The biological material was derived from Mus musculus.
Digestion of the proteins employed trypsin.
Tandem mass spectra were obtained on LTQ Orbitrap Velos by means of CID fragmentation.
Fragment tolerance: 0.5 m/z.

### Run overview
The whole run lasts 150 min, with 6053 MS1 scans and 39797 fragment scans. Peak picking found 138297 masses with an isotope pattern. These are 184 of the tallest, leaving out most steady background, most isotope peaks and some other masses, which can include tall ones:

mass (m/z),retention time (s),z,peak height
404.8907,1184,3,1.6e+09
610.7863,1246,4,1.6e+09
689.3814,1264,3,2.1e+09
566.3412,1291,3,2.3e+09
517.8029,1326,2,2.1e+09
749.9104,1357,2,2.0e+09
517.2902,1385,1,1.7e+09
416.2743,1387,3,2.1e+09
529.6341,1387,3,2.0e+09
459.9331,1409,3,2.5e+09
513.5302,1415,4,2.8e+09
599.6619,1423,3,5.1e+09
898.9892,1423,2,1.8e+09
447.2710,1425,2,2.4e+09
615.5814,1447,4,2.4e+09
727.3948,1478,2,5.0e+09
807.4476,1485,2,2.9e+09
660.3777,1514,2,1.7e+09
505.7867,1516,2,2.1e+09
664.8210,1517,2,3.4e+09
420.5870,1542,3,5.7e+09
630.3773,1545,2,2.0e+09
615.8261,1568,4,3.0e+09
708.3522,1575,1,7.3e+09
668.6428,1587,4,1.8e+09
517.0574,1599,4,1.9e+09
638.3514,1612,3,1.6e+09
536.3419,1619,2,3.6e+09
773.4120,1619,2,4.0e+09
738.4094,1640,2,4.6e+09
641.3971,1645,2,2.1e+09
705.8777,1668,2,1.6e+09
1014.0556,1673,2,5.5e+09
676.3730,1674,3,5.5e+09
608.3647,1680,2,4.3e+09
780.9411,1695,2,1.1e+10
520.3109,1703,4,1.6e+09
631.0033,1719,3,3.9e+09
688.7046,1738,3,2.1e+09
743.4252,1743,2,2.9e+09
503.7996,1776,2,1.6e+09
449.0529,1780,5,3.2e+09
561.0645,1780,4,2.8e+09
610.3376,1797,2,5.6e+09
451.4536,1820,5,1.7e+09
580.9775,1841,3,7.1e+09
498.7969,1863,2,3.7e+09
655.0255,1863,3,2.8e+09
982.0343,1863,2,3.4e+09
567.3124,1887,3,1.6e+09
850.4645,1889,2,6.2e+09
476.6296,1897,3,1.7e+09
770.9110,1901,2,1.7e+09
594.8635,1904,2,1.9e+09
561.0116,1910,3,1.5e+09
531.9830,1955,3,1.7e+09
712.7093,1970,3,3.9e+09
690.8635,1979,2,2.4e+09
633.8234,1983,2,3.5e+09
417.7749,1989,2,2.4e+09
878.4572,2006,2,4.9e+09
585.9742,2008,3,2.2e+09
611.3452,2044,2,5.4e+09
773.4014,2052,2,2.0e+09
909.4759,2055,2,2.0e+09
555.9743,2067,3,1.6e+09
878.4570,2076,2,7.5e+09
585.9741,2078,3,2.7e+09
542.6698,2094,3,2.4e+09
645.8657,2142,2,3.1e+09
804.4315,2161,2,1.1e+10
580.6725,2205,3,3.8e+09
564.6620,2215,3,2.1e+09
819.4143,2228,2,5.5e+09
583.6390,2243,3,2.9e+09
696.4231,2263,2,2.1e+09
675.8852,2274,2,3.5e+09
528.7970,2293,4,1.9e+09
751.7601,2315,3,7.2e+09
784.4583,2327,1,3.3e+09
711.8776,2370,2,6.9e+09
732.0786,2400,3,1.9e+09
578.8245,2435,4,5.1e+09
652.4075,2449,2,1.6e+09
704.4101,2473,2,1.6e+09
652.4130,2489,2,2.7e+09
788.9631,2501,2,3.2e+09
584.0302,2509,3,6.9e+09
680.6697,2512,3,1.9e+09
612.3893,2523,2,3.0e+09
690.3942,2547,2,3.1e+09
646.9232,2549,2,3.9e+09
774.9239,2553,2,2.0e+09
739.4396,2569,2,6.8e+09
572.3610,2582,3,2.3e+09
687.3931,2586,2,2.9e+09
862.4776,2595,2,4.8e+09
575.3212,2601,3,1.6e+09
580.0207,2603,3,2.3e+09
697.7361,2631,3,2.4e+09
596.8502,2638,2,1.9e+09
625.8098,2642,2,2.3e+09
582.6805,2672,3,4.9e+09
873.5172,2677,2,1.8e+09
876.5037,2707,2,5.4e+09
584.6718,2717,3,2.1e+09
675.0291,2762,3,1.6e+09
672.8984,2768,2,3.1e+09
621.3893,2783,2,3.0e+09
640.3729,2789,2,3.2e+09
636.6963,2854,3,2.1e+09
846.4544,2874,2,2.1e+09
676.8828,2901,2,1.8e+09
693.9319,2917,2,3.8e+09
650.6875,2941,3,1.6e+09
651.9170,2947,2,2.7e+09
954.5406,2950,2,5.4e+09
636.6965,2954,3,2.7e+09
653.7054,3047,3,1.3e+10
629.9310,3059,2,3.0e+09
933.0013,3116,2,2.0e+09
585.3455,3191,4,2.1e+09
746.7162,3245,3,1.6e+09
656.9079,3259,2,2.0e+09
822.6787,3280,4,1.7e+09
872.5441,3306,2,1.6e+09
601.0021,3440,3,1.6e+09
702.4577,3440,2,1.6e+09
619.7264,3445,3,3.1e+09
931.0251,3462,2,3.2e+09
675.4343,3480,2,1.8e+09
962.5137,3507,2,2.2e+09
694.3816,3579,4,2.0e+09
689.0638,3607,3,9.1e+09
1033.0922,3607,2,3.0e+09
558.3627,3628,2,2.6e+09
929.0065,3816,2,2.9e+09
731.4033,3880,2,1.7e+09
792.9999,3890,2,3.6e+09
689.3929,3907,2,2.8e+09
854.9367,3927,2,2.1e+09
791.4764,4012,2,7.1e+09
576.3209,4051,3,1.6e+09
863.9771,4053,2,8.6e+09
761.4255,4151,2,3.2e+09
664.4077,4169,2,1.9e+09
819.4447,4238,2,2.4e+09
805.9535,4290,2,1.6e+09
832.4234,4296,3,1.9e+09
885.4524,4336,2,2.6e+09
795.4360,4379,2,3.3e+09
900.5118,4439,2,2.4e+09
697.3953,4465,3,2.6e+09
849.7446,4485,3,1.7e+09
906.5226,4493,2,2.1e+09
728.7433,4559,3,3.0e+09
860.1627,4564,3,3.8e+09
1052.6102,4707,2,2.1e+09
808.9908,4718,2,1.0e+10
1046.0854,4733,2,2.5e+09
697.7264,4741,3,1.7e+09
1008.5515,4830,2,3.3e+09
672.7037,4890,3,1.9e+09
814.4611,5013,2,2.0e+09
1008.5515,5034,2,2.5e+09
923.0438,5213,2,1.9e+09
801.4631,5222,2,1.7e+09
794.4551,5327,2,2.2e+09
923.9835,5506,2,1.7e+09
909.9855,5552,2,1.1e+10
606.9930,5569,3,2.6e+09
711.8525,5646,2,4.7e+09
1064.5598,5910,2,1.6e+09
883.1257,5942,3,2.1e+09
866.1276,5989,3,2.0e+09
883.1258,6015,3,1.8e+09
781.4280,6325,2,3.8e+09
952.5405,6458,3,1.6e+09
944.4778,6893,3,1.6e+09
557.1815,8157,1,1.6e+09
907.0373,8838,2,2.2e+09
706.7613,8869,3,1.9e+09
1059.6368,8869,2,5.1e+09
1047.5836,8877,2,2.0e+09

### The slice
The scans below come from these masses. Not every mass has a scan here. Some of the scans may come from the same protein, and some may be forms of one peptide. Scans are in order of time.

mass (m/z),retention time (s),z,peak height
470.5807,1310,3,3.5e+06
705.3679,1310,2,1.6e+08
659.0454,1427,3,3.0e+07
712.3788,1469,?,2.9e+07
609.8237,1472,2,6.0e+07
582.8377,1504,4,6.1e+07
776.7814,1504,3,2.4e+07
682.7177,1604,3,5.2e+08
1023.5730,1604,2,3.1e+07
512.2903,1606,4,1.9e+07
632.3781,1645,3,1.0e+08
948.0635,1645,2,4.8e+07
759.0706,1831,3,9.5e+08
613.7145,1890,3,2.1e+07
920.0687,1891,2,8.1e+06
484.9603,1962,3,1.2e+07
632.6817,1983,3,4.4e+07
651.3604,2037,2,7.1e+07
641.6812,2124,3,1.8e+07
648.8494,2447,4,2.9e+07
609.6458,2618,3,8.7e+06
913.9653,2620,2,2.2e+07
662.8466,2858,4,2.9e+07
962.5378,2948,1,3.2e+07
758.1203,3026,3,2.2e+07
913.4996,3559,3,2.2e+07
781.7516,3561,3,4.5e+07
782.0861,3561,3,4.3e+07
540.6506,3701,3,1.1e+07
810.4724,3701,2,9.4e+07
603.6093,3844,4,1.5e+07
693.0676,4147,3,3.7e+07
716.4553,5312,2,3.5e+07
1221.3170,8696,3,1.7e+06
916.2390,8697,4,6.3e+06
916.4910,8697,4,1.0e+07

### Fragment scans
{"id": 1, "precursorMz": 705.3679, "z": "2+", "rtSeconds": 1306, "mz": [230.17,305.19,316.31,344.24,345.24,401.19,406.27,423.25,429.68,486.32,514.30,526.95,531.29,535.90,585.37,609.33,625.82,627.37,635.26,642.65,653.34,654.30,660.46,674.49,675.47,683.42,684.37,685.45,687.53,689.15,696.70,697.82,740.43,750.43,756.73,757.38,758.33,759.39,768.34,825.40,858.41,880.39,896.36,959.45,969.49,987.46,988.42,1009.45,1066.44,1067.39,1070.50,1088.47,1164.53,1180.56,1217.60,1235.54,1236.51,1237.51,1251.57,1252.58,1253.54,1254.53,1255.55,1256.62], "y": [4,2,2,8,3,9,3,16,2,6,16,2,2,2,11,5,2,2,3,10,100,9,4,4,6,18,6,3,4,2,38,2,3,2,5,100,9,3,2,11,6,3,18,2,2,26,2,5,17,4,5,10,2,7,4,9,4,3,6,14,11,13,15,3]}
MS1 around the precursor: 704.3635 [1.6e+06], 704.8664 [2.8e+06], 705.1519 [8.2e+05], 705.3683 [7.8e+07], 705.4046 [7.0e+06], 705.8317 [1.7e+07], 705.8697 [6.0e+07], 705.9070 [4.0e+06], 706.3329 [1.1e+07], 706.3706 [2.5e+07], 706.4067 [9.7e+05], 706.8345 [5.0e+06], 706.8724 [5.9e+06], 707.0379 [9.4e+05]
Fragment ions: 423.25 (y3+), 653.34 (y5+), 768.34 (y6+), 825.40 (y7+), 896.36 (y8+), 1009.45 (y9+), 1066.44 (y10+), 344.24 (b1+), 401.19 (b2+), 514.30 (b3+), 585.37 (b4+), 757.38 (b6+), 858.41 (b7+), 987.46 (b8+), 1088.47 (b9+), 1235.54 (b10+), 305.19 (y2-NH3+), 406.27 (y3-NH3+), 635.26 (y5-H2O+), 740.43 (b6-NH3+), 969.49 (b8-H2O+), 1070.50 (b9-H2O+), 1217.60 (b10-H2O+), 316.31 (a1+), 486.32 (a3+), 696.70 (precursor-H2O++), 654.30 (y5+ M+1), 758.33 (b6+ M+1), 988.42 (b8+ M+1), 1067.39 (y10+ M+1), 1236.51 (b10+ M+1)
Top candidate: (tmt)-NGLAGDTETFR
Confidence in the match: confident, 99%
From: Chondroitin sulfate proteoglycan 4 (Cspg4, Q8VHY0)

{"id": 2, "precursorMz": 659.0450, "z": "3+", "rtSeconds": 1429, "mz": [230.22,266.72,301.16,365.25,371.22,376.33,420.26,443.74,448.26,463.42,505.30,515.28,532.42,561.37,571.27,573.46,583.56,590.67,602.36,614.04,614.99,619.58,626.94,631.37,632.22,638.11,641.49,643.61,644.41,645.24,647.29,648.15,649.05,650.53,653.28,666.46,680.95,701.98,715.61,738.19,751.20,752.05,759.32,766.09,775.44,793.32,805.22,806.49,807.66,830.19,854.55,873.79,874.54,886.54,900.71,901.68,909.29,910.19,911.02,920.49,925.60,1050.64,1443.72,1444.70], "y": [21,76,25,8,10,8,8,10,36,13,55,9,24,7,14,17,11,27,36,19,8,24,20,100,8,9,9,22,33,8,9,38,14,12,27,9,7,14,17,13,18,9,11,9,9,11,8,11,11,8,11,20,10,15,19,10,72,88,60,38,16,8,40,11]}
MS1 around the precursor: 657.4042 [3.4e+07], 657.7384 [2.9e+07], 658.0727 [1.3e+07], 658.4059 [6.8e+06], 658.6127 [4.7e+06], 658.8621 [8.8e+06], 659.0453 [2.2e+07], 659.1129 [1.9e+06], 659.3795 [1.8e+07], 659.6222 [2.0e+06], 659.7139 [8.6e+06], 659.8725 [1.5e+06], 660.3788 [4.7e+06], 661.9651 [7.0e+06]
Fragment ions: 532.42 (y2+), 266.72 (y2++), 647.29 (y3+), 775.44 (y5+), 1050.64 (y7+), 561.37 (y8++), 666.46 (y10++), 701.98 (y11++), 766.09 (y12++), 830.19 (y13++), 573.46 (b3+), 644.41 (b4+), 854.55 (b6+), 925.60 (b7+), 463.42 (b7++), 1443.72 (b12+), 886.54 (y6-NH3+), 653.28 (precursor-H2O+++), 645.24 (b4+ M+1), 1444.70 (b12+ M+1)
Top candidate: (tmt)-SQQAPLAFQAGDK(tmt)R
Confidence in the match: confident, 99%
From: Chondroitin sulfate proteoglycan 4 (Cspg4, Q8VHY0)

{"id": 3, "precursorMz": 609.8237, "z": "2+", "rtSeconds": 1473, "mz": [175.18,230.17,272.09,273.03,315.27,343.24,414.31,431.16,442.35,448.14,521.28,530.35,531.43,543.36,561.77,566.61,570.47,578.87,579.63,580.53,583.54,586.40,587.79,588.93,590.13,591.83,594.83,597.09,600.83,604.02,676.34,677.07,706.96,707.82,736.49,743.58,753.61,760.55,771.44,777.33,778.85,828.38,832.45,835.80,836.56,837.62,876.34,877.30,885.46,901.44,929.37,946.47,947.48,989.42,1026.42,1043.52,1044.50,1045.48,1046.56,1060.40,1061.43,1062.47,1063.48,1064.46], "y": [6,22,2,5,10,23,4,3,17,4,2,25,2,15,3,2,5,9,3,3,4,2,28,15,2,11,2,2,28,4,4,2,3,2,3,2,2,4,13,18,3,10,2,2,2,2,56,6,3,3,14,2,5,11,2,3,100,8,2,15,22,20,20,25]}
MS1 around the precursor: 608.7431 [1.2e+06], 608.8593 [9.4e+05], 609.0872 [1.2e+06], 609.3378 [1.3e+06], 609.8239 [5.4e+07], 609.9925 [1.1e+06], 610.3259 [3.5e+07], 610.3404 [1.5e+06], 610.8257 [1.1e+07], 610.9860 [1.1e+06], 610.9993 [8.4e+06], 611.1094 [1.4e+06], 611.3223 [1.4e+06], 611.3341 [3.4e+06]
Fragment ions: 175.18 (y1+), 448.14 (y4+), 676.34 (y5+), 777.33 (y6+), 876.34 (y7+), 343.24 (b1+), 442.35 (b2+), 543.36 (b3+), 771.44 (b4+), 828.38 (b5+), 929.37 (b6+), 1044.50 (b7+), 272.09 (y2-H2O+), 273.03 (y2-NH3+), 431.16 (y4-NH3+), 1026.42 (b7-H2O+), 315.27 (a1+), 414.31 (a2+), 901.44 (a6+), 600.83 (precursor-H2O++), 877.30 (y7+ M+1), 1045.48 (b7+ M+1)
Top candidate: (tmt)-IVTC(nem)GTDR
Confidence in the match: confident, 99%
From: Actin-related protein 2/3 complex subunit 1B (Arpc1b, Q9WV32)

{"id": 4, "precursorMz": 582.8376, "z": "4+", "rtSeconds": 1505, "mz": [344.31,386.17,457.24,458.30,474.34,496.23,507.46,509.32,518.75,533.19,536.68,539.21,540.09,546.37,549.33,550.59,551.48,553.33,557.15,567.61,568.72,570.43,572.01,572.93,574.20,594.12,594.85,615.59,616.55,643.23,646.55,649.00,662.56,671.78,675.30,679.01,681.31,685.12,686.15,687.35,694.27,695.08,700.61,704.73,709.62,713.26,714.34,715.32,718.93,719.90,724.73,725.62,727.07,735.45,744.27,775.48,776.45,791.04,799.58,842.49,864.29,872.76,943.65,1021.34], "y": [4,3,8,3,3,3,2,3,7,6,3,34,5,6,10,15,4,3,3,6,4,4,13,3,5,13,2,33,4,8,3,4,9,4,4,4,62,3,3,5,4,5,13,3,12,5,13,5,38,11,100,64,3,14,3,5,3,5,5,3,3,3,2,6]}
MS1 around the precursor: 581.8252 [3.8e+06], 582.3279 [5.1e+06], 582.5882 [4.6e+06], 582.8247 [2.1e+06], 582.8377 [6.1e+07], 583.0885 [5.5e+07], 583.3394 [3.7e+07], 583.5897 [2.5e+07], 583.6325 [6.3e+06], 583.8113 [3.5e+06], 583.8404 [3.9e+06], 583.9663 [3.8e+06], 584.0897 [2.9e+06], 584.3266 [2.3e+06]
Fragment ions: 549.33 (y4+), 775.48 (y6+), 615.59 (y8++), 539.21 (y11+++), 662.56 (y14+++), 344.31 (b1+), 457.24 (b2+), 714.34 (b4+), 842.49 (b5+), 550.59 (b7++), 594.12 (b11+++), 681.31 (b13+++), 718.93 (b14+++), 458.30 (b2+ M+1), 715.32 (b4+ M+1), 776.45 (y6+ M+1)
Top candidate: (tmt)-NLQEQTRPK(tmt)PEFNIR
Confidence in the match: confident, 99%
From: Intracellular hyaluronan-binding protein 4 (Habp4, Q9JKS5)

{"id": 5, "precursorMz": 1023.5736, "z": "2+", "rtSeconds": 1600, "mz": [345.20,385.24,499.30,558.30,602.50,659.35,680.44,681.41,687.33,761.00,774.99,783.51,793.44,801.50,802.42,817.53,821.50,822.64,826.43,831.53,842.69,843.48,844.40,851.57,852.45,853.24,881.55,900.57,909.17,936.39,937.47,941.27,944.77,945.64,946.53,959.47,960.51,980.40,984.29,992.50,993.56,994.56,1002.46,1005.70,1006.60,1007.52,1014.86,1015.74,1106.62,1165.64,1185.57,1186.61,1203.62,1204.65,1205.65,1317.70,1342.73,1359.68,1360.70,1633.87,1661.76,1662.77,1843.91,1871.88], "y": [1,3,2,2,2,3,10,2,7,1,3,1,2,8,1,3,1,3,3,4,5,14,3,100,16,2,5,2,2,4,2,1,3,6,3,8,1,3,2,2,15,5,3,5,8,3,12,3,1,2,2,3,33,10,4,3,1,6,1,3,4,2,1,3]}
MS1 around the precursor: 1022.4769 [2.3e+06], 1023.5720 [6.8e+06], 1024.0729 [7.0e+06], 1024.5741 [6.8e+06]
Fragment ions: 385.24 (y3+), 881.55 (y8+), 1203.62 (y11+), 1359.68 (y12+), 680.44 (y12++), 851.57 (y15++), 558.30 (b3+), 687.33 (b4+), 843.48 (b5+), 1165.64 (b8+), 774.99 (b12++), 1661.76 (b13+), 831.53 (b13++), 1871.88 (b15+), 992.50 (y9-NH3+), 1185.57 (y11-H2O+), 1186.61 (y11-NH3+), 826.43 (b5-NH3+), 659.35 (a4+), 1633.87 (a13+), 844.40 (b5+ M+1), 1204.65 (y11+ M+1), 1360.70 (y12+ M+1), 1662.77 (b13+ M+1)
Top candidate: (tmt)-DVNERPPQPQASIPLR
Confidence in the match: confident, 99%
From: Chondroitin sulfate proteoglycan 4 (Cspg4, Q8VHY0)

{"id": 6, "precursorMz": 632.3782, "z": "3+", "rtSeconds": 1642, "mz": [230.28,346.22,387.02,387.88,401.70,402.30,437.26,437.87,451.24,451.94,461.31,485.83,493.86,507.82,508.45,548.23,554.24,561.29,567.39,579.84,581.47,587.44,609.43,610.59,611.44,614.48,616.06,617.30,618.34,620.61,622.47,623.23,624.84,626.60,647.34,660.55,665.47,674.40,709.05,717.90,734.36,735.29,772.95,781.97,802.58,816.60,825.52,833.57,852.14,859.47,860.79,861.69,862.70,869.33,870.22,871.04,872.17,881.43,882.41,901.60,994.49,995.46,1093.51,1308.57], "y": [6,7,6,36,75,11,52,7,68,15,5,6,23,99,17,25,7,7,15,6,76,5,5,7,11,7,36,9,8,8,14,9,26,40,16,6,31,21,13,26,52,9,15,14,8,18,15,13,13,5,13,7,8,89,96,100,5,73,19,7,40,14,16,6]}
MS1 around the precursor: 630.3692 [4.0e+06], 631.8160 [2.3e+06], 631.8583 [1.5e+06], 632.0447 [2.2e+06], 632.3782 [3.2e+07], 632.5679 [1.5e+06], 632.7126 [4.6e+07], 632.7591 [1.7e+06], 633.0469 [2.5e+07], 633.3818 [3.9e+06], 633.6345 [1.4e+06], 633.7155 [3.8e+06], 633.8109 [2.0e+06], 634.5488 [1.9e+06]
Fragment ions: 461.31 (y4+), 548.23 (y5+), 647.34 (y6+), 734.36 (y7+), 881.43 (y8+), 994.49 (y9+), 1093.51 (y10+), 611.44 (y11++), 1308.57 (y12+), 587.44 (b1+), 802.58 (b3+), 401.70 (b3++), 901.60 (b4+), 451.24 (b4++), 507.82 (b5++), 581.47 (b6++), 624.84 (b7++), 717.90 (b9++), 781.97 (b10++), 825.52 (b11++), 860.79 (b12++), 616.06 (b7-H2O++), 665.47 (b8-H2O++), 709.05 (b9-H2O++), 772.95 (b10-H2O++), 816.60 (b11-H2O++), 852.14 (b12-H2O++), 674.40 (b2+ or b8++), 626.60 (precursor-H2O+++), 735.29 (y7+ M+1), 882.41 (y8+ M+1), 995.46 (y9+ M+1)
Top candidate: (tmt)-K(tmt)SQVLFSVSQSAR
Confidence in the match: confident, 99%
From: Chondroitin sulfate proteoglycan 4 (Cspg4, Q8VHY0)

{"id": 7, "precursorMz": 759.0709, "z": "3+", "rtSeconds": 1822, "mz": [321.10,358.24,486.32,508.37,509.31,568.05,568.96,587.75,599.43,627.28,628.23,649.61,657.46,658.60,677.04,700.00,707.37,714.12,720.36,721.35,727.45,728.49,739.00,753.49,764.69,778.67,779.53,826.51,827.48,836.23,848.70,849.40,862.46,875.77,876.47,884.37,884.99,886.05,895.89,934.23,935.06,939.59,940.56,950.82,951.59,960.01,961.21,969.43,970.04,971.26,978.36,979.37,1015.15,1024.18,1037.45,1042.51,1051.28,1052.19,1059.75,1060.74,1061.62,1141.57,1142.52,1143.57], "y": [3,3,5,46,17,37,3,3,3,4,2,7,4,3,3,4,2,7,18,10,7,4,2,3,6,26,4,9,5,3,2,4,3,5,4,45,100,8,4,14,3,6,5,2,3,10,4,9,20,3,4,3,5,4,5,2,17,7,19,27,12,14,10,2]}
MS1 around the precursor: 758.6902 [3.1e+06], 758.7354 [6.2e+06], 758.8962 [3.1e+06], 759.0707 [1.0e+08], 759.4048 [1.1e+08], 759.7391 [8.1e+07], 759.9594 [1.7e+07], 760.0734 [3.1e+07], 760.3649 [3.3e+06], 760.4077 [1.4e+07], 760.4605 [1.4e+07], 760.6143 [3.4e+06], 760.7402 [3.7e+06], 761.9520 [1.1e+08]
Fragment ions: 508.37 (y4+), 720.36 (y6+), 849.40 (y7+), 978.36 (y8+), 568.05 (y9++), 358.24 (b1+), 486.32 (b2+), 599.43 (b3+), 727.45 (b4+), 826.51 (b5+), 939.59 (b6+), 1141.57 (b8+), 778.67 (b11++), 884.37 (b13++), 934.23 (b14++), 969.43 (b15++), 1051.28 (b16++), 509.31 (y4+ M+1), 721.35 (y6+ M+1), 728.49 (b4+ M+1), 827.48 (b5+ M+1), 979.37 (y8+ M+1), 1142.52 (b8+ M+1)
Top candidate: (tmt)-QQLQVISDREEPDVAYR
Confidence in the match: confident, 99%
From: Chondroitin sulfate proteoglycan 4 (Cspg4, Q8VHY0)

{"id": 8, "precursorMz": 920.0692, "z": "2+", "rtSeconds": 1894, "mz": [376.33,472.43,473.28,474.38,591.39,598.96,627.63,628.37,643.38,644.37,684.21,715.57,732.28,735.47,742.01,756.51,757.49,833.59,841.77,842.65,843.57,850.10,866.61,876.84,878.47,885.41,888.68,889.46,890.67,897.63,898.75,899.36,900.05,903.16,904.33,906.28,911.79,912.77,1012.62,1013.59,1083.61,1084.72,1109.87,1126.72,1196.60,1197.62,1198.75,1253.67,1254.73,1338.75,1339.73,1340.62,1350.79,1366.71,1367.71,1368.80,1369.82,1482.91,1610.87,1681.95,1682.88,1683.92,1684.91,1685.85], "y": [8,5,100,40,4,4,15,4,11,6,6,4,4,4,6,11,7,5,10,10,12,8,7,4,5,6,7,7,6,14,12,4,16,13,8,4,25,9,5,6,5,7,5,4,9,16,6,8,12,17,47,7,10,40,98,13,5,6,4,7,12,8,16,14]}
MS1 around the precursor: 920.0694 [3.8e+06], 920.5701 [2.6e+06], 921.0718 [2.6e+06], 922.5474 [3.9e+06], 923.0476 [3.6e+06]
Fragment ions: 376.33 (y1+), 473.28 (y2+), 643.38 (y4+), 1083.61 (y8+), 756.51 (b4+), 1012.62 (b6+), 1196.60 (b8+), 1253.67 (b9+), 1366.71 (b10+), 866.61 (b5-H2O+), 1338.75 (a10+), 911.79 (precursor-NH3++), 474.38 (y2+ M+1), 644.37 (y4+ M+1)
Top candidate: (tmt)-QRLEQQLAGIPK(tmt)
Confidence in the match: confident, 99%
From: ATP-binding cassette sub-family D member 1 (Abcd1, P48410)

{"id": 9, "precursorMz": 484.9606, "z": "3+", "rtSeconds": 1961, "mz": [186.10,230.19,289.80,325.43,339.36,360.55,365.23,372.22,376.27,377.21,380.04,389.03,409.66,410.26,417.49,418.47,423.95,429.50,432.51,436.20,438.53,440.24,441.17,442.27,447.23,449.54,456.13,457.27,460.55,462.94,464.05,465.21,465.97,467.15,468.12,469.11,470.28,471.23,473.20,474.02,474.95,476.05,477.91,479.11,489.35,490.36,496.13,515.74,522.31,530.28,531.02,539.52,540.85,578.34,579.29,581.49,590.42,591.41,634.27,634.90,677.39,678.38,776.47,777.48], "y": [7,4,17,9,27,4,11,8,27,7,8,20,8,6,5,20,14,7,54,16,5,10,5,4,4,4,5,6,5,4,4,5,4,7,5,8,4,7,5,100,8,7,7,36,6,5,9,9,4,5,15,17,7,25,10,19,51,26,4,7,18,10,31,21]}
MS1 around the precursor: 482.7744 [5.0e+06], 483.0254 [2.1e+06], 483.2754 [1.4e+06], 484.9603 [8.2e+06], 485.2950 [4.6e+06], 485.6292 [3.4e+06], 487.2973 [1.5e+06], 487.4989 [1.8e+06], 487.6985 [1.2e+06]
Fragment ions: 376.27 (y1+), 489.35 (y2+), 590.42 (y3+), 776.47 (y4+), 389.03 (y4++), 578.34 (b3+), 677.39 (b4+), 339.36 (b4++), 432.51 (b5++), 539.52 (b7++), 474.02 (b6-H2O++), 479.11 (precursor-H2O+++), 377.21 (y1+ M+1), 579.29 (b3+ M+1), 591.41 (y3+ M+1), 678.38 (b4+ M+1)
Top candidate: (tmt)-NAYVWTLK(tmt)
Confidence in the match: likely, 80%
From: Actin-related protein 2/3 complex subunit 1B (Arpc1b, Q9WV32), if the peptide is right

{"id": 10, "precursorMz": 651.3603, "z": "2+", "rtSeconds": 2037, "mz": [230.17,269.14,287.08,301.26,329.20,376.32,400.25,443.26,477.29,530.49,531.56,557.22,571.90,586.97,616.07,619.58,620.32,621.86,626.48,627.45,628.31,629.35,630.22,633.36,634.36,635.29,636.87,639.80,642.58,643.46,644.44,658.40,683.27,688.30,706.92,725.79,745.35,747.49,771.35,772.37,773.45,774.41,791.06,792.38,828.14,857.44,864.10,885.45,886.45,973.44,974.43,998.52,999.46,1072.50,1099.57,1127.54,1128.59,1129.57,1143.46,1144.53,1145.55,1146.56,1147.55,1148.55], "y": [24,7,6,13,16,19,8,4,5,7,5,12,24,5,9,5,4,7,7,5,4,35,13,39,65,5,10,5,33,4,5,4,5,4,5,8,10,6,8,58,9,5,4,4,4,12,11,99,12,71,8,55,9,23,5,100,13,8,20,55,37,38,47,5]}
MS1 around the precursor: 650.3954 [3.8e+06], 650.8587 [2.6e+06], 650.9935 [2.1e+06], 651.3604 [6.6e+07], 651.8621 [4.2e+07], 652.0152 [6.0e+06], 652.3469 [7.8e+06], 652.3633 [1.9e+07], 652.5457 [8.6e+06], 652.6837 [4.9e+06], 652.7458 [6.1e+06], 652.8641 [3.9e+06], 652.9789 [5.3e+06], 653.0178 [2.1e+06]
Fragment ions: 644.44 (y5+), 745.35 (y6+), 973.44 (y7+), 329.20 (b1+), 557.22 (b2+), 658.40 (b3+), 772.37 (b4+), 885.45 (b5+), 998.52 (b6+), 1127.54 (b7+), 287.08 (y2-NH3+), 400.25 (y3-NH3+), 626.48 (y5-H2O+), 301.26 (a1+), 857.44 (a5+), 1099.57 (a7+), 642.58 (precursor-H2O++), 773.45 (b4+ M+1), 886.45 (b5+ M+1), 974.43 (y7+ M+1), 999.46 (b6+ M+1), 1128.59 (b7+ M+1)
Top candidate: (tmt)-VC(nem)TNIIER
Confidence in the match: confident, 99%
From: Myoferlin (Myof, Q69ZN7)

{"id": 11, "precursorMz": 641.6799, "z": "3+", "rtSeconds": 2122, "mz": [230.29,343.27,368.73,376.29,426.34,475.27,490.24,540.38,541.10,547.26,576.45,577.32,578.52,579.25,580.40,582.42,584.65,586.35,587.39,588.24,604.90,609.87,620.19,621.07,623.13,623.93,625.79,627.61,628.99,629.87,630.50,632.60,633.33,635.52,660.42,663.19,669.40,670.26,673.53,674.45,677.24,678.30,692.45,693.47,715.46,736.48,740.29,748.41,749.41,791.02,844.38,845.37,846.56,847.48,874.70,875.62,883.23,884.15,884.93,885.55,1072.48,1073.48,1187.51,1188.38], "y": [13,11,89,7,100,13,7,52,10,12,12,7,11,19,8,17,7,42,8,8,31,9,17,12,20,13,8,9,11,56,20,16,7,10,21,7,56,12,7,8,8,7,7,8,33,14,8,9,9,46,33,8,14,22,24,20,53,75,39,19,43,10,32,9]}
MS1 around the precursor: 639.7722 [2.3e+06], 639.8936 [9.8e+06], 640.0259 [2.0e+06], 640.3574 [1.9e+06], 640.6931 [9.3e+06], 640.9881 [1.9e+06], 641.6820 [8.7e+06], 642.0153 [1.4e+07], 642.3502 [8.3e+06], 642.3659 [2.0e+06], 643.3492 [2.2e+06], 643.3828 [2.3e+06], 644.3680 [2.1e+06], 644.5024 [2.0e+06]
Fragment ions: 736.48 (y4+), 368.73 (y4++), 426.34 (y5++), 540.38 (y7++), 604.90 (y8++), 669.40 (y9++), 791.02 (y12++), 343.27 (b1+), 586.35 (b4+), 715.46 (b5+), 844.38 (b6+), 1072.48 (b8+), 1187.51 (b9+), 846.56 (b11++), 660.42 (y9-H2O++), 587.39 (b4+ M+1), 845.37 (b6+ M+1), 1073.48 (b8+ M+1), 1188.38 (b9+ M+1)
Top candidate: (tmt)-IGADEEIDDFK(tmt)GR
Confidence in the match: confident, 99%
From: Peptidyl-prolyl cis-trans isomerase-like 4 (Ppil4, Q9CXG3)

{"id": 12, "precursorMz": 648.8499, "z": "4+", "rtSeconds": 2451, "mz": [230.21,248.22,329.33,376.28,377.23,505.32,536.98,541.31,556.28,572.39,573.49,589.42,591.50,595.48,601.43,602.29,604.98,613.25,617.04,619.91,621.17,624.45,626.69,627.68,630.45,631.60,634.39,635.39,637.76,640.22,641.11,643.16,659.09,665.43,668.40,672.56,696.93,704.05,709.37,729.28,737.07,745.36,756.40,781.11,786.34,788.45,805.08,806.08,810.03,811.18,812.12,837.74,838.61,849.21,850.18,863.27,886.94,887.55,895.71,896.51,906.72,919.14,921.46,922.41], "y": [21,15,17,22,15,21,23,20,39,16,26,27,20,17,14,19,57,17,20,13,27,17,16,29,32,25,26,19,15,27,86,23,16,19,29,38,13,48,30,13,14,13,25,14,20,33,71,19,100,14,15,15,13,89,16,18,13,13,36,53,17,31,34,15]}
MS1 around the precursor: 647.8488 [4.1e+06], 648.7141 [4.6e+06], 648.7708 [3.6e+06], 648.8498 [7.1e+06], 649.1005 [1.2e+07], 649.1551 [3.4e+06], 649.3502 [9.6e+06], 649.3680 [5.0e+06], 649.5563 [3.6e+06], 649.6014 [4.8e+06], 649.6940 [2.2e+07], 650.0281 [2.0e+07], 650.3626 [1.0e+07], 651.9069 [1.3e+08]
Fragment ions: 376.28 (y1+), 505.32 (y2+), 668.40 (y3+), 805.08 (y11++), 919.14 (y12++), 572.39 (b3+), 788.45 (b11++), 906.72 (b13++), 604.98 (b13+++), 756.40 (b5+ or y10++)
Top candidate: (tmt)-TQIAIC(nem)PNNHEVHIYEK(tmt)
Confidence in the match: confident, 99%
From: Actin-related protein 2/3 complex subunit 1B (Arpc1b, Q9WV32)

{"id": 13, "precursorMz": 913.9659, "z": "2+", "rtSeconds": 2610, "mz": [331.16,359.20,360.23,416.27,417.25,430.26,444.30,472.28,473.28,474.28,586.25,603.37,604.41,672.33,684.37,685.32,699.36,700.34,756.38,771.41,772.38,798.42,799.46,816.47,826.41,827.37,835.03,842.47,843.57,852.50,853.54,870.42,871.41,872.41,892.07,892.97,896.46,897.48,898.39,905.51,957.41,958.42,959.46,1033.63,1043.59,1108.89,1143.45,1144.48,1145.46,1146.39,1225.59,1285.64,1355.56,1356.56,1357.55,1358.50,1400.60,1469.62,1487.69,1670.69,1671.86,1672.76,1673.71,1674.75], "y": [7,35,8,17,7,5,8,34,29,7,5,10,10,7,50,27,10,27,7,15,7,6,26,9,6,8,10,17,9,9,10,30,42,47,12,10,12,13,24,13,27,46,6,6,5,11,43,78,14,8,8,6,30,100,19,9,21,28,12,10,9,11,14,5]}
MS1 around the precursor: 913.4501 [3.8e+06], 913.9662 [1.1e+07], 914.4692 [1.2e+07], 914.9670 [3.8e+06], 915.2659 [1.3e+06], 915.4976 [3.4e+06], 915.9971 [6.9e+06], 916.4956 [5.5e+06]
Fragment ions: 603.37 (y4+), 957.41 (y7+), 1143.45 (y9+), 1355.56 (y11+), 359.20 (b1+), 472.28 (b2+), 684.37 (b4+), 771.41 (b5+), 870.42 (b6+), 586.25 (y4-NH3+), 852.50 (b6-H2O+), 331.16 (a1+), 444.30 (a2+), 360.23 (b1+ M+1), 685.32 (b4+ M+1), 772.38 (b5+ M+1)
Top candidate: (tmt)-ELPDSVPQEC(nem)TVR
Confidence in the match: confident, 99%
From: Myoferlin (Myof, Q69ZN7)

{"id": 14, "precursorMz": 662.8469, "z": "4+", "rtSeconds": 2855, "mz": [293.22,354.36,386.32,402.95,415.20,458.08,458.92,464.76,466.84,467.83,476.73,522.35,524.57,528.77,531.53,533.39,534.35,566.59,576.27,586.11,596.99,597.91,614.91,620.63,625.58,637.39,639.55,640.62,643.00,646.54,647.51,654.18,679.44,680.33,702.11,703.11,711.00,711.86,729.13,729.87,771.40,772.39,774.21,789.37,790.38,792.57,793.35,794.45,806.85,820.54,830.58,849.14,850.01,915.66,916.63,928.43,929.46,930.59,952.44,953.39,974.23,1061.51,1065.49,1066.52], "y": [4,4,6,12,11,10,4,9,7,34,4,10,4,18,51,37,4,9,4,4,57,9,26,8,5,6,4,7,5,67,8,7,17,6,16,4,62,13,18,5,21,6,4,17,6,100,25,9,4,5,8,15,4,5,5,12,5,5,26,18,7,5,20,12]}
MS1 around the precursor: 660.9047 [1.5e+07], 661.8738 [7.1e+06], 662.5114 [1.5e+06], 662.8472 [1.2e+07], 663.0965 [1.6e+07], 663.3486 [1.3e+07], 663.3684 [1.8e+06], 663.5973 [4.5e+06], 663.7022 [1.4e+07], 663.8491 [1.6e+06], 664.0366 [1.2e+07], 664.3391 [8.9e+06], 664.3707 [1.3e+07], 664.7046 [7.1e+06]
Fragment ions: 402.95 (y5++), 1061.51 (y7+), 531.53 (y7++), 596.99 (y8++), 646.54 (y9++), 711.00 (y10++), 792.57 (y11++), 528.77 (y11+++), 849.14 (y12++), 566.59 (y12+++), 789.37 (b6+), 952.44 (b7+), 1065.49 (b8+), 533.39 (b8++), 614.91 (b9++), 679.44 (b10++), 729.13 (b11++), 415.20 (y2-H2O+), 771.40 (b6-H2O+), 790.38 (b6+ M+1), 953.39 (b7+ M+1), 1066.52 (b8+ M+1)
Top candidate: (tmt)-SLNSASYLYEVMEQPHHGK(tmt)
Confidence in the match: confident, 99%
From: Chondroitin sulfate proteoglycan 4 (Cspg4, Q8VHY0)

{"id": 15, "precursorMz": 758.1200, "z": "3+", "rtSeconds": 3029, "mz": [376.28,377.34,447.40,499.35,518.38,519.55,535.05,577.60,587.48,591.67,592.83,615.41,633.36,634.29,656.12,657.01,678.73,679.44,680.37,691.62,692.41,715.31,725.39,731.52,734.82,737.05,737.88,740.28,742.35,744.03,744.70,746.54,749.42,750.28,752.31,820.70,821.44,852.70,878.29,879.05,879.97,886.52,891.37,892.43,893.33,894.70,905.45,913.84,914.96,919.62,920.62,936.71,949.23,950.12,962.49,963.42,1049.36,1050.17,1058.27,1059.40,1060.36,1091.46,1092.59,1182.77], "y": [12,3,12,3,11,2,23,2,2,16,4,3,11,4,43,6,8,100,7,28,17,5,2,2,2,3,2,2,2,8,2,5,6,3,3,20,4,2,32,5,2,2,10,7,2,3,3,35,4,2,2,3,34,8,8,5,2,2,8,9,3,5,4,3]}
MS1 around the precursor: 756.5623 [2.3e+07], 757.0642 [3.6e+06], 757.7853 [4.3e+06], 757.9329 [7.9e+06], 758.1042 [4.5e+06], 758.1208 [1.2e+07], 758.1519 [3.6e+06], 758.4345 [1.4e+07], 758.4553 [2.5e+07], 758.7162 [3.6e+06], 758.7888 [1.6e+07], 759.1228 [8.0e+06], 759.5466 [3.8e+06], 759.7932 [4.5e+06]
Fragment ions: 376.28 (y1+), 447.40 (y2+), 518.38 (y3+), 633.36 (y4+), 891.37 (y6+), 962.49 (y7+), 1091.46 (y8+), 587.48 (b1+), 499.35 (b5++), 535.05 (b6++), 591.67 (b7++), 656.12 (b8++), 691.62 (b9++), 820.70 (b11++), 878.29 (b12++), 913.84 (b13++), 949.23 (b14++), 615.41 (y4-H2O+), 377.34 (y1+ M+1), 519.55 (y3+ M+1), 634.29 (y4+ M+1), 892.43 (y6+ M+1), 963.42 (y7+ M+1), 1092.59 (y8+ M+1)
Top candidate: (tmt)-K(tmt)PVLTAIEAEEDAAK(tmt)
Confidence in the match: confident, 99%
From: Isoform 2 of Protein sel-1 homolog 1 (Sel1l, Q9Z2G6-2)

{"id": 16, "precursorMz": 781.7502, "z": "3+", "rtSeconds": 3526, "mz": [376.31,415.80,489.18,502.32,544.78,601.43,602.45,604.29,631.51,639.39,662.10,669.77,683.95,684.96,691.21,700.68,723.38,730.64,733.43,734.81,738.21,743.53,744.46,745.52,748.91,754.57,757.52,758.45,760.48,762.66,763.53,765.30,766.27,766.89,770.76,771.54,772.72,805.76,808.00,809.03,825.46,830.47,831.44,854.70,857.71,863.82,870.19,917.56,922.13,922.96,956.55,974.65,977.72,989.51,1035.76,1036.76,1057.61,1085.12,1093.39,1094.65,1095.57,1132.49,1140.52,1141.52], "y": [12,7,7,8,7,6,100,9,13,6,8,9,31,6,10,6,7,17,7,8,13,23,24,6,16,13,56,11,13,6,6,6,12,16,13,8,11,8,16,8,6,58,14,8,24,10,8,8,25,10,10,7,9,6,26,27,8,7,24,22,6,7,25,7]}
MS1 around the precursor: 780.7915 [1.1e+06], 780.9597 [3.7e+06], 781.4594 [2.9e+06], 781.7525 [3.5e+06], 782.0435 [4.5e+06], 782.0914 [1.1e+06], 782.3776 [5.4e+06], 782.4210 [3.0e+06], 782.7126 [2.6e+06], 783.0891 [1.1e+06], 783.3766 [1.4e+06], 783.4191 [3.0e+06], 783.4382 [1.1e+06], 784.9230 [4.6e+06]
Fragment ions: 376.31 (y1+), 604.29 (y2+), 733.43 (y3+), 830.47 (y4+), 415.80 (y4++), 977.72 (y5+), 1140.52 (y6+), 602.45 (b6++), 683.95 (b7++), 757.52 (b8++), 831.44 (y4+ M+1), 1141.52 (y6+ M+1)
Top candidate: (tmt)-EK(tmt)FPQDYFPEC(nem)K(tmt)
Confidence in the match: confident, 99%
From: Inositol polyphosphate-5-phosphatase A (Inpp5a, Q7TNC9)

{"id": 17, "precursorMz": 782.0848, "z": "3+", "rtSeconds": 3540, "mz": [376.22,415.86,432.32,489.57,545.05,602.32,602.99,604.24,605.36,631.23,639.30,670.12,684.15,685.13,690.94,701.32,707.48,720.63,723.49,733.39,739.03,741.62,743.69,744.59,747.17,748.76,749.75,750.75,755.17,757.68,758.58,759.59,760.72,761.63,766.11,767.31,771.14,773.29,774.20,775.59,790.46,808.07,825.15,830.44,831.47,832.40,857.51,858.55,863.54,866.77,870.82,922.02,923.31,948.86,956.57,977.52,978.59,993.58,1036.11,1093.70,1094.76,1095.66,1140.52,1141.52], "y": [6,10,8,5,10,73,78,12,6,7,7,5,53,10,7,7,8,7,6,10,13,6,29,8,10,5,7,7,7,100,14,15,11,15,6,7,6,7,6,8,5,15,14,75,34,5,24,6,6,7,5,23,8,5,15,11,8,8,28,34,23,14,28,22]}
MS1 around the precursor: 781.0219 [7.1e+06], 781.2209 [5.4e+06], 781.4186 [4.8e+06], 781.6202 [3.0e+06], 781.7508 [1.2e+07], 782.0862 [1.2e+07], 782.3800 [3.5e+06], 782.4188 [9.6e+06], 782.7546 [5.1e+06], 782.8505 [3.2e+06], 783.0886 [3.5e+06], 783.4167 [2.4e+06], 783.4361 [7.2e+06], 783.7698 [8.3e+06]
Fragment ions: 376.22 (y1+), 733.39 (y3+), 830.44 (y4+), 415.86 (y4++), 977.52 (y5+), 1140.52 (y6+), 863.54 (b3+), 432.32 (b3++), 545.05 (b5++), 602.32 (b6++), 684.15 (b7++), 757.68 (b8++), 831.47 (y4+ M+1), 978.59 (y5+ M+1), 1141.52 (y6+ M+1)
Top candidate: (tmt)-EK(tmt)FPQDYFPEC(nem)K(tmt) picked at isotope +1
Confidence in the match: confident, 98%
From: Inositol polyphosphate-5-phosphatase A (Inpp5a, Q7TNC9)

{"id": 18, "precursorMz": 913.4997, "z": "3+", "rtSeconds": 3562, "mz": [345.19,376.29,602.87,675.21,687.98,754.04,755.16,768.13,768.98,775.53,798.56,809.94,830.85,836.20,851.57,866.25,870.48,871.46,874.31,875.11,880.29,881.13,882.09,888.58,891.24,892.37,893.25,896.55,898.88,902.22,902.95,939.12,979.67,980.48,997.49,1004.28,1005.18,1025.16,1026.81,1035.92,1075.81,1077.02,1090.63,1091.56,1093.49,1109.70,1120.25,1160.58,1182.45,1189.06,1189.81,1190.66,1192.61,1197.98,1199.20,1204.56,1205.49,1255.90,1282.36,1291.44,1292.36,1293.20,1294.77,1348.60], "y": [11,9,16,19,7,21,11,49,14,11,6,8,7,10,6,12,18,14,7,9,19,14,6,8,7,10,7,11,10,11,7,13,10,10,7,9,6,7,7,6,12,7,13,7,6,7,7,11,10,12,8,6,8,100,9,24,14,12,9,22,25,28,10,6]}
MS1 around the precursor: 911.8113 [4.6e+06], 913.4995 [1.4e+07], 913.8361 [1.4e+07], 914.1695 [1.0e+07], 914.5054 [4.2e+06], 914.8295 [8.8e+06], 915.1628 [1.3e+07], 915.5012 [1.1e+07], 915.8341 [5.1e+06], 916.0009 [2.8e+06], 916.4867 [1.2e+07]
Fragment ions: 376.29 (y1+), 775.53 (y5+), 979.67 (y7+), 1204.56 (y9+), 602.87 (y9++), 939.12 (y12++), 1197.98 (y16++), 345.19 (b1+), 1348.60 (b7+), 675.21 (b7++), 768.13 (b8++), 880.29 (b10++), 1182.45 (b16++), 1090.63 (y8-NH3+), 1091.56 (y8-NH3+ M+1), 1205.49 (y9+ M+1)
Top candidate: (tmt)-DPYQEEK(tmt)WPQGFGQLTK(tmt)
Confidence in the match: confident, 99%
From: Lysosomal acid phosphatase (Acp2, P24638)

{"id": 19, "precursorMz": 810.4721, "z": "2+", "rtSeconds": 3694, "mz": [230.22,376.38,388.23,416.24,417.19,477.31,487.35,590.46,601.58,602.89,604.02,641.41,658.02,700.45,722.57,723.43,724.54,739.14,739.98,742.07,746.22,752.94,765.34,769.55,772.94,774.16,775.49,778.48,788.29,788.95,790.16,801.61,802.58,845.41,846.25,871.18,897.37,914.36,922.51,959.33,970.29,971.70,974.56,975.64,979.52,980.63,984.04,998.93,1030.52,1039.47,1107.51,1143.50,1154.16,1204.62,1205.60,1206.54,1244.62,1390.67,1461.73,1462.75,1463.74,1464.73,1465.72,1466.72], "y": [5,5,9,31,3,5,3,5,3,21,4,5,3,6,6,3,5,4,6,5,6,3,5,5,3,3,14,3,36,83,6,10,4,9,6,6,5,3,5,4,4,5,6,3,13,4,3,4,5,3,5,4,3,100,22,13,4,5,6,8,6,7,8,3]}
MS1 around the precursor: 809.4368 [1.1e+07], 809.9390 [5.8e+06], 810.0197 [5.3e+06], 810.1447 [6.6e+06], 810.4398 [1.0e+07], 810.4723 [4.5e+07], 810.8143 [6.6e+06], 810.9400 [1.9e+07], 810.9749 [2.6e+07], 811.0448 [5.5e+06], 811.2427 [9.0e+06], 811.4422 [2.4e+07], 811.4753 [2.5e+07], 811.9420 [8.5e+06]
Compared with scan 18, this peptide measures about 1118.55 Da lighter. Shared peaks include that scan's y1+, y5+, y7+, y9+ and y9++.
Fragment ions: 376.38 (y1+), 477.31 (y2+), 590.46 (y3+), 775.49 (y5+), 922.51 (y6+), 979.52 (y7+), 1107.51 (y8+), 1204.62 (y9+), 602.89 (y9++), 416.24 (b1+), 641.41 (b3+), 845.41 (b5+), 1030.52 (b7+), 1143.50 (b8+), 1244.62 (b9+), 700.45 (y4-H2O+), 388.23 (a1+), 801.61 (precursor-H2O++), 417.19 (b1+ M+1), 846.25 (b5+ M+1), 980.63 (y7+ M+1), 1205.60 (y9+ M+1)
Top candidate: (tmt)-WPQGFGQLTK(tmt)
Confidence in the match: confident, 99%
From: Lysosomal acid phosphatase (Acp2, P24638)

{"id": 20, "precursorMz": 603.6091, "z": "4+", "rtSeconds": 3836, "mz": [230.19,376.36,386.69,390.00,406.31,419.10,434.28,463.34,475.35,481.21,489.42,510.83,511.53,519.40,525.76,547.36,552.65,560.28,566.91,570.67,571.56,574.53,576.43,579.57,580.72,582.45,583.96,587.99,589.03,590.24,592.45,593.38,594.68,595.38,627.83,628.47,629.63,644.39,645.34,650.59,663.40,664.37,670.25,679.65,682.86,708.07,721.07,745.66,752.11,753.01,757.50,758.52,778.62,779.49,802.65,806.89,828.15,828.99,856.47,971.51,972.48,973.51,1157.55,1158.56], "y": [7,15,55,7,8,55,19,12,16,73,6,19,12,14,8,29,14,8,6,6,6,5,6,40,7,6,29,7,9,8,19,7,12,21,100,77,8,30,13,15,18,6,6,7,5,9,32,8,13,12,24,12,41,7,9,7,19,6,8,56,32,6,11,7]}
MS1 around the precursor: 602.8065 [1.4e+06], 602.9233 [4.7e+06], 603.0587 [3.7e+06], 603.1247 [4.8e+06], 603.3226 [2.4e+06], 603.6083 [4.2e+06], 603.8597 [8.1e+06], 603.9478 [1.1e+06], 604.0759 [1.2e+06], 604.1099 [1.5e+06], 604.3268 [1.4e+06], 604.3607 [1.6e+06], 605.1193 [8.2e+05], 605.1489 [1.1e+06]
Fragment ions: 376.36 (y1+), 463.34 (y2+), 592.45 (y3+), 663.40 (y4+), 510.83 (y5++), 419.10 (y7+++), 721.07 (y8++), 481.21 (y8+++), 778.62 (y9++), 519.40 (y9+++), 828.15 (y10++), 552.65 (y10+++), 434.28 (b2+), 644.39 (b4+), 757.50 (b5+), 856.47 (b6+), 971.51 (b7+), 579.57 (b8++), 650.59 (b13+++), 406.31 (a2+), 627.83 (b9++ or y7++), 1157.55 (b8+ or y6+), 593.38 (y3+ M+1), 664.37 (y4+ M+1), 758.52 (b5+ M+1), 972.48 (b7+ M+1)
Top candidate: (tmt)-FGPLIVDWPHK(tmt)AESK(tmt)
Confidence in the match: confident, 99%
From: Cytoplasmic polyadenylation element-binding protein 4 (Cpeb4, Q7TN98)

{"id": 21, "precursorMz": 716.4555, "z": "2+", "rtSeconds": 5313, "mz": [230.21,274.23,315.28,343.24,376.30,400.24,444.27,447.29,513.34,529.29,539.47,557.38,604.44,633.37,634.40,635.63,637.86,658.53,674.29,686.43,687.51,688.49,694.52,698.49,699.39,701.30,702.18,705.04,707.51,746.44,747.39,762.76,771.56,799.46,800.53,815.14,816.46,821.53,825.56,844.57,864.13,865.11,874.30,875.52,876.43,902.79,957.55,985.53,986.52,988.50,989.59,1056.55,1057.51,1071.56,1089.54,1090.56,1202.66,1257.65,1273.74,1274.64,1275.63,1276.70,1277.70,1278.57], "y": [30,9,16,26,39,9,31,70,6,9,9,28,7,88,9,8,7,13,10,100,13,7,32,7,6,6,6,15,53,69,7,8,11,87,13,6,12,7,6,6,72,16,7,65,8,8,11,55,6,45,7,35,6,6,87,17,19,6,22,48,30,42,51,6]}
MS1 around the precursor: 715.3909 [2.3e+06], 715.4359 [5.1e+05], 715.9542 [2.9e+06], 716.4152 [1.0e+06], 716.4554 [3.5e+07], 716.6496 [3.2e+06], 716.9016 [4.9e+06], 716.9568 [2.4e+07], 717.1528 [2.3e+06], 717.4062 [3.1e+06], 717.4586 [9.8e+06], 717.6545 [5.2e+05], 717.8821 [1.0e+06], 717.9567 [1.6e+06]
Fragment ions: 376.30 (y1+), 447.29 (y2+), 633.37 (y3+), 746.44 (y4+), 875.52 (y5+), 988.50 (y6+), 1089.54 (y7+), 343.24 (b1+), 444.27 (b2+), 557.38 (b3+), 686.43 (b4+), 799.46 (b5+), 985.53 (b6+), 1056.55 (b7+), 1071.56 (y7-H2O+), 539.47 (b3-H2O+), 315.28 (a1+), 529.29 (a3+), 957.55 (a6+), 707.51 (precursor-H2O++), 634.40 (y3+ M+1), 687.51 (b4+ M+1), 747.39 (y4+ M+1), 800.53 (b5+ M+1), 876.43 (y5+ M+1), 986.52 (b6+ M+1), 989.59 (y6+ M+1), 1057.51 (b7+ M+1), 1090.56 (y7+ M+1)
Top candidate: (tmt)-LTLELWAK(tmt)
Confidence in the match: confident, 99%
From: Chondroitin sulfate proteoglycan 4 (Cspg4, Q8VHY0)

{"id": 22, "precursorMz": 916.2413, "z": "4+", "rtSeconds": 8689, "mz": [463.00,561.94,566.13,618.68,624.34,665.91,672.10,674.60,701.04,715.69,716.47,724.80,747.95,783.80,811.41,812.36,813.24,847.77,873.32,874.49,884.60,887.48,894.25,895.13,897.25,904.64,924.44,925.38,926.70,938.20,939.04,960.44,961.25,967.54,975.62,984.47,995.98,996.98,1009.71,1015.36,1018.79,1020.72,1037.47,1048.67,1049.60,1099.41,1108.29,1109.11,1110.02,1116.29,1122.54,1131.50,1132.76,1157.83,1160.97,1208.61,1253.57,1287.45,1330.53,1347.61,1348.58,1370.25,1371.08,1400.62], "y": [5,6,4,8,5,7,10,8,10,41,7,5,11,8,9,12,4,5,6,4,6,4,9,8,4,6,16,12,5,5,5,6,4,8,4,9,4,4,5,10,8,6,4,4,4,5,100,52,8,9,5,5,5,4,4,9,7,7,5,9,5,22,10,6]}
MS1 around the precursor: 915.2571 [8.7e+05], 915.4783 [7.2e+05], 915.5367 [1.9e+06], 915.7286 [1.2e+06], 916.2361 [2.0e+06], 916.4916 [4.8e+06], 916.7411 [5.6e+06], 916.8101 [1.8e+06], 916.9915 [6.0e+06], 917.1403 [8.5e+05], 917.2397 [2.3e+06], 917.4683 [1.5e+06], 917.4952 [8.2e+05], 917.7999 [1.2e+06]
Fragment ions: 904.64 (y6+), 672.10 (y10++), 1108.29 (y20++), 811.41 (b6+), 924.44 (b7+), 894.25 (b16++), 887.48 (y6-NH3+), 1015.36 (y7-H2O+), 925.38 (b7+ M+1)
Top candidate: (tmt)-VEPGQAIPLITVPGQGPPPGGQPDPELLQFC(nem)R
Confidence in the match: probable, 90%
From: Chondroitin sulfate proteoglycan 4 (Cspg4, Q8VHY0)

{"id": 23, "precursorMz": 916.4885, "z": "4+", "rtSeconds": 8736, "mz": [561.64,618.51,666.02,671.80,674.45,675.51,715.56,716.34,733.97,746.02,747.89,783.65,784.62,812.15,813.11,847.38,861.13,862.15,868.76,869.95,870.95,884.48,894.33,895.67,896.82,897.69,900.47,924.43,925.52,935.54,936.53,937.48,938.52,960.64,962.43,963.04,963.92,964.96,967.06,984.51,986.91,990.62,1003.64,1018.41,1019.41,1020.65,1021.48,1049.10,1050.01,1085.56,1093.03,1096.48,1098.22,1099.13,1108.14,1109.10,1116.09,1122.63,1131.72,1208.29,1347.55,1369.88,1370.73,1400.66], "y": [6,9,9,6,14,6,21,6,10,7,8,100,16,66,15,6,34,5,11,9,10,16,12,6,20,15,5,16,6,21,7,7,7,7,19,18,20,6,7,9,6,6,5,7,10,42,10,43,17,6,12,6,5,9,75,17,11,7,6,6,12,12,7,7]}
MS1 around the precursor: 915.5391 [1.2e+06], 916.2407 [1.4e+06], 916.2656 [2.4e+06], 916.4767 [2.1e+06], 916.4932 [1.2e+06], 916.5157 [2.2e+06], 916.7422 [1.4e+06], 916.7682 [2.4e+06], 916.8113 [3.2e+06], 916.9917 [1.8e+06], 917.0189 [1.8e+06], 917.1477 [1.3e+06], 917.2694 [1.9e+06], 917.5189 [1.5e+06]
Fragment ions: nothing assigned
Top candidate: none found

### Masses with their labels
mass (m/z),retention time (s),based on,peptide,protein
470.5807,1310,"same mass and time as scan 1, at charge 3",(tmt)-NGLAGDTETFR,Cspg4
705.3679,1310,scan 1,(tmt)-NGLAGDTETFR,Cspg4
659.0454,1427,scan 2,(tmt)-SQQAPLAFQAGDK(tmt)R,Cspg4
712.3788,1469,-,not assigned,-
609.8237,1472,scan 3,(tmt)-IVTC(nem)GTDR,Arpc1b
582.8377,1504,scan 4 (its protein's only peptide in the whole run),(tmt)-NLQEQTRPK(tmt)PEFNIR,Habp4 (rests on one peptide)
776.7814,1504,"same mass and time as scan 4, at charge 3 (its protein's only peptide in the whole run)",(tmt)-NLQEQTRPK(tmt)PEFNIR,Habp4 (rests on one peptide)
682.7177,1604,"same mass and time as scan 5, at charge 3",(tmt)-DVNERPPQPQASIPLR,Cspg4
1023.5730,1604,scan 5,(tmt)-DVNERPPQPQASIPLR,Cspg4
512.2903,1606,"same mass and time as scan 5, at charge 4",(tmt)-DVNERPPQPQASIPLR,Cspg4
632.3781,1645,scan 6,(tmt)-K(tmt)SQVLFSVSQSAR,Cspg4
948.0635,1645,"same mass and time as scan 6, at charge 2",(tmt)-K(tmt)SQVLFSVSQSAR,Cspg4
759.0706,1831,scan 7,(tmt)-QQLQVISDREEPDVAYR,Cspg4
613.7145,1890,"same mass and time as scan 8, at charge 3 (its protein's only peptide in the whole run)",(tmt)-QRLEQQLAGIPK(tmt),Abcd1 (rests on one peptide)
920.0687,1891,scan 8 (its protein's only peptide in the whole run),(tmt)-QRLEQQLAGIPK(tmt),Abcd1 (rests on one peptide)
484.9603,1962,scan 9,(tmt)-NAYVWTLK(tmt) (uncertain),"Arpc1b, if the peptide is right"
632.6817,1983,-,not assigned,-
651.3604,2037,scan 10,(tmt)-VC(nem)TNIIER,Myof
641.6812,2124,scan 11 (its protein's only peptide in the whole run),(tmt)-IGADEEIDDFK(tmt)GR,Ppil4 (rests on one peptide)
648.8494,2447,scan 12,(tmt)-TQIAIC(nem)PNNHEVHIYEK(tmt),Arpc1b
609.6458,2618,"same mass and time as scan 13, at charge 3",(tmt)-ELPDSVPQEC(nem)TVR,Myof
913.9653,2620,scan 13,(tmt)-ELPDSVPQEC(nem)TVR,Myof
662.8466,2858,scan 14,(tmt)-SLNSASYLYEVMEQPHHGK(tmt),Cspg4
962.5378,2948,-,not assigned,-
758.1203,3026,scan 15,(tmt)-K(tmt)PVLTAIEAEEDAAK(tmt),Sel1l
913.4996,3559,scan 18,(tmt)-DPYQEEK(tmt)WPQGFGQLTK(tmt),Acp2
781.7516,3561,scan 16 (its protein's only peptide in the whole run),(tmt)-EK(tmt)FPQDYFPEC(nem)K(tmt),Inpp5a (rests on one peptide)
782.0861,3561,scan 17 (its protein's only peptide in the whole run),(tmt)-EK(tmt)FPQDYFPEC(nem)K(tmt) picked at isotope +1,Inpp5a (rests on one peptide)
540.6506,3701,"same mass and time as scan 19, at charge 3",(tmt)-WPQGFGQLTK(tmt),Acp2
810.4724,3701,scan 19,(tmt)-WPQGFGQLTK(tmt),Acp2
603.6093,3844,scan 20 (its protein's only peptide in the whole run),(tmt)-FGPLIVDWPHK(tmt)AESK(tmt),Cpeb4 (rests on one peptide)
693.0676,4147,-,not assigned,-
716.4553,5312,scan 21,(tmt)-LTLELWAK(tmt),Cspg4
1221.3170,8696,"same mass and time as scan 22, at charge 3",(tmt)-VEPGQAIPLITVPGQGPPPGGQPDPELLQFC(nem)R,Cspg4
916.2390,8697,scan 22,(tmt)-VEPGQAIPLITVPGQGPPPGGQPDPELLQFC(nem)R,Cspg4
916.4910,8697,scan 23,not assigned,-

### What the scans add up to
- Scans 1, 2, 5, 6, 7, 14, 21 and 22: 8 peptides of Chondroitin sulfate proteoglycan 4 (Cspg4, Q8VHY0). These scans cover residues 235-248, 466-478, 931-949, 1832-1847, 1969-1985, 2147-2154, 2271-2281 and 2283-2314 of its 2327 residues.
- Scans 3 and 12: 2 peptides of Actin-related protein 2/3 complex subunit 1B (Arpc1b, Q9WV32). These scans cover residues 21-37 and 67-74 of its 372 residues. Scan 9 may belong here too.
- Scans 10 and 13: 2 peptides of Myoferlin (Myof, Q69ZN7). These scans cover residues 408-415 and 1531-1543 of its 2048 residues.
- Scans 18 and 19: 2 peptides of Lysosomal acid phosphatase (Acp2, P24638). These scans cover residues 54-70 of its 423 residues.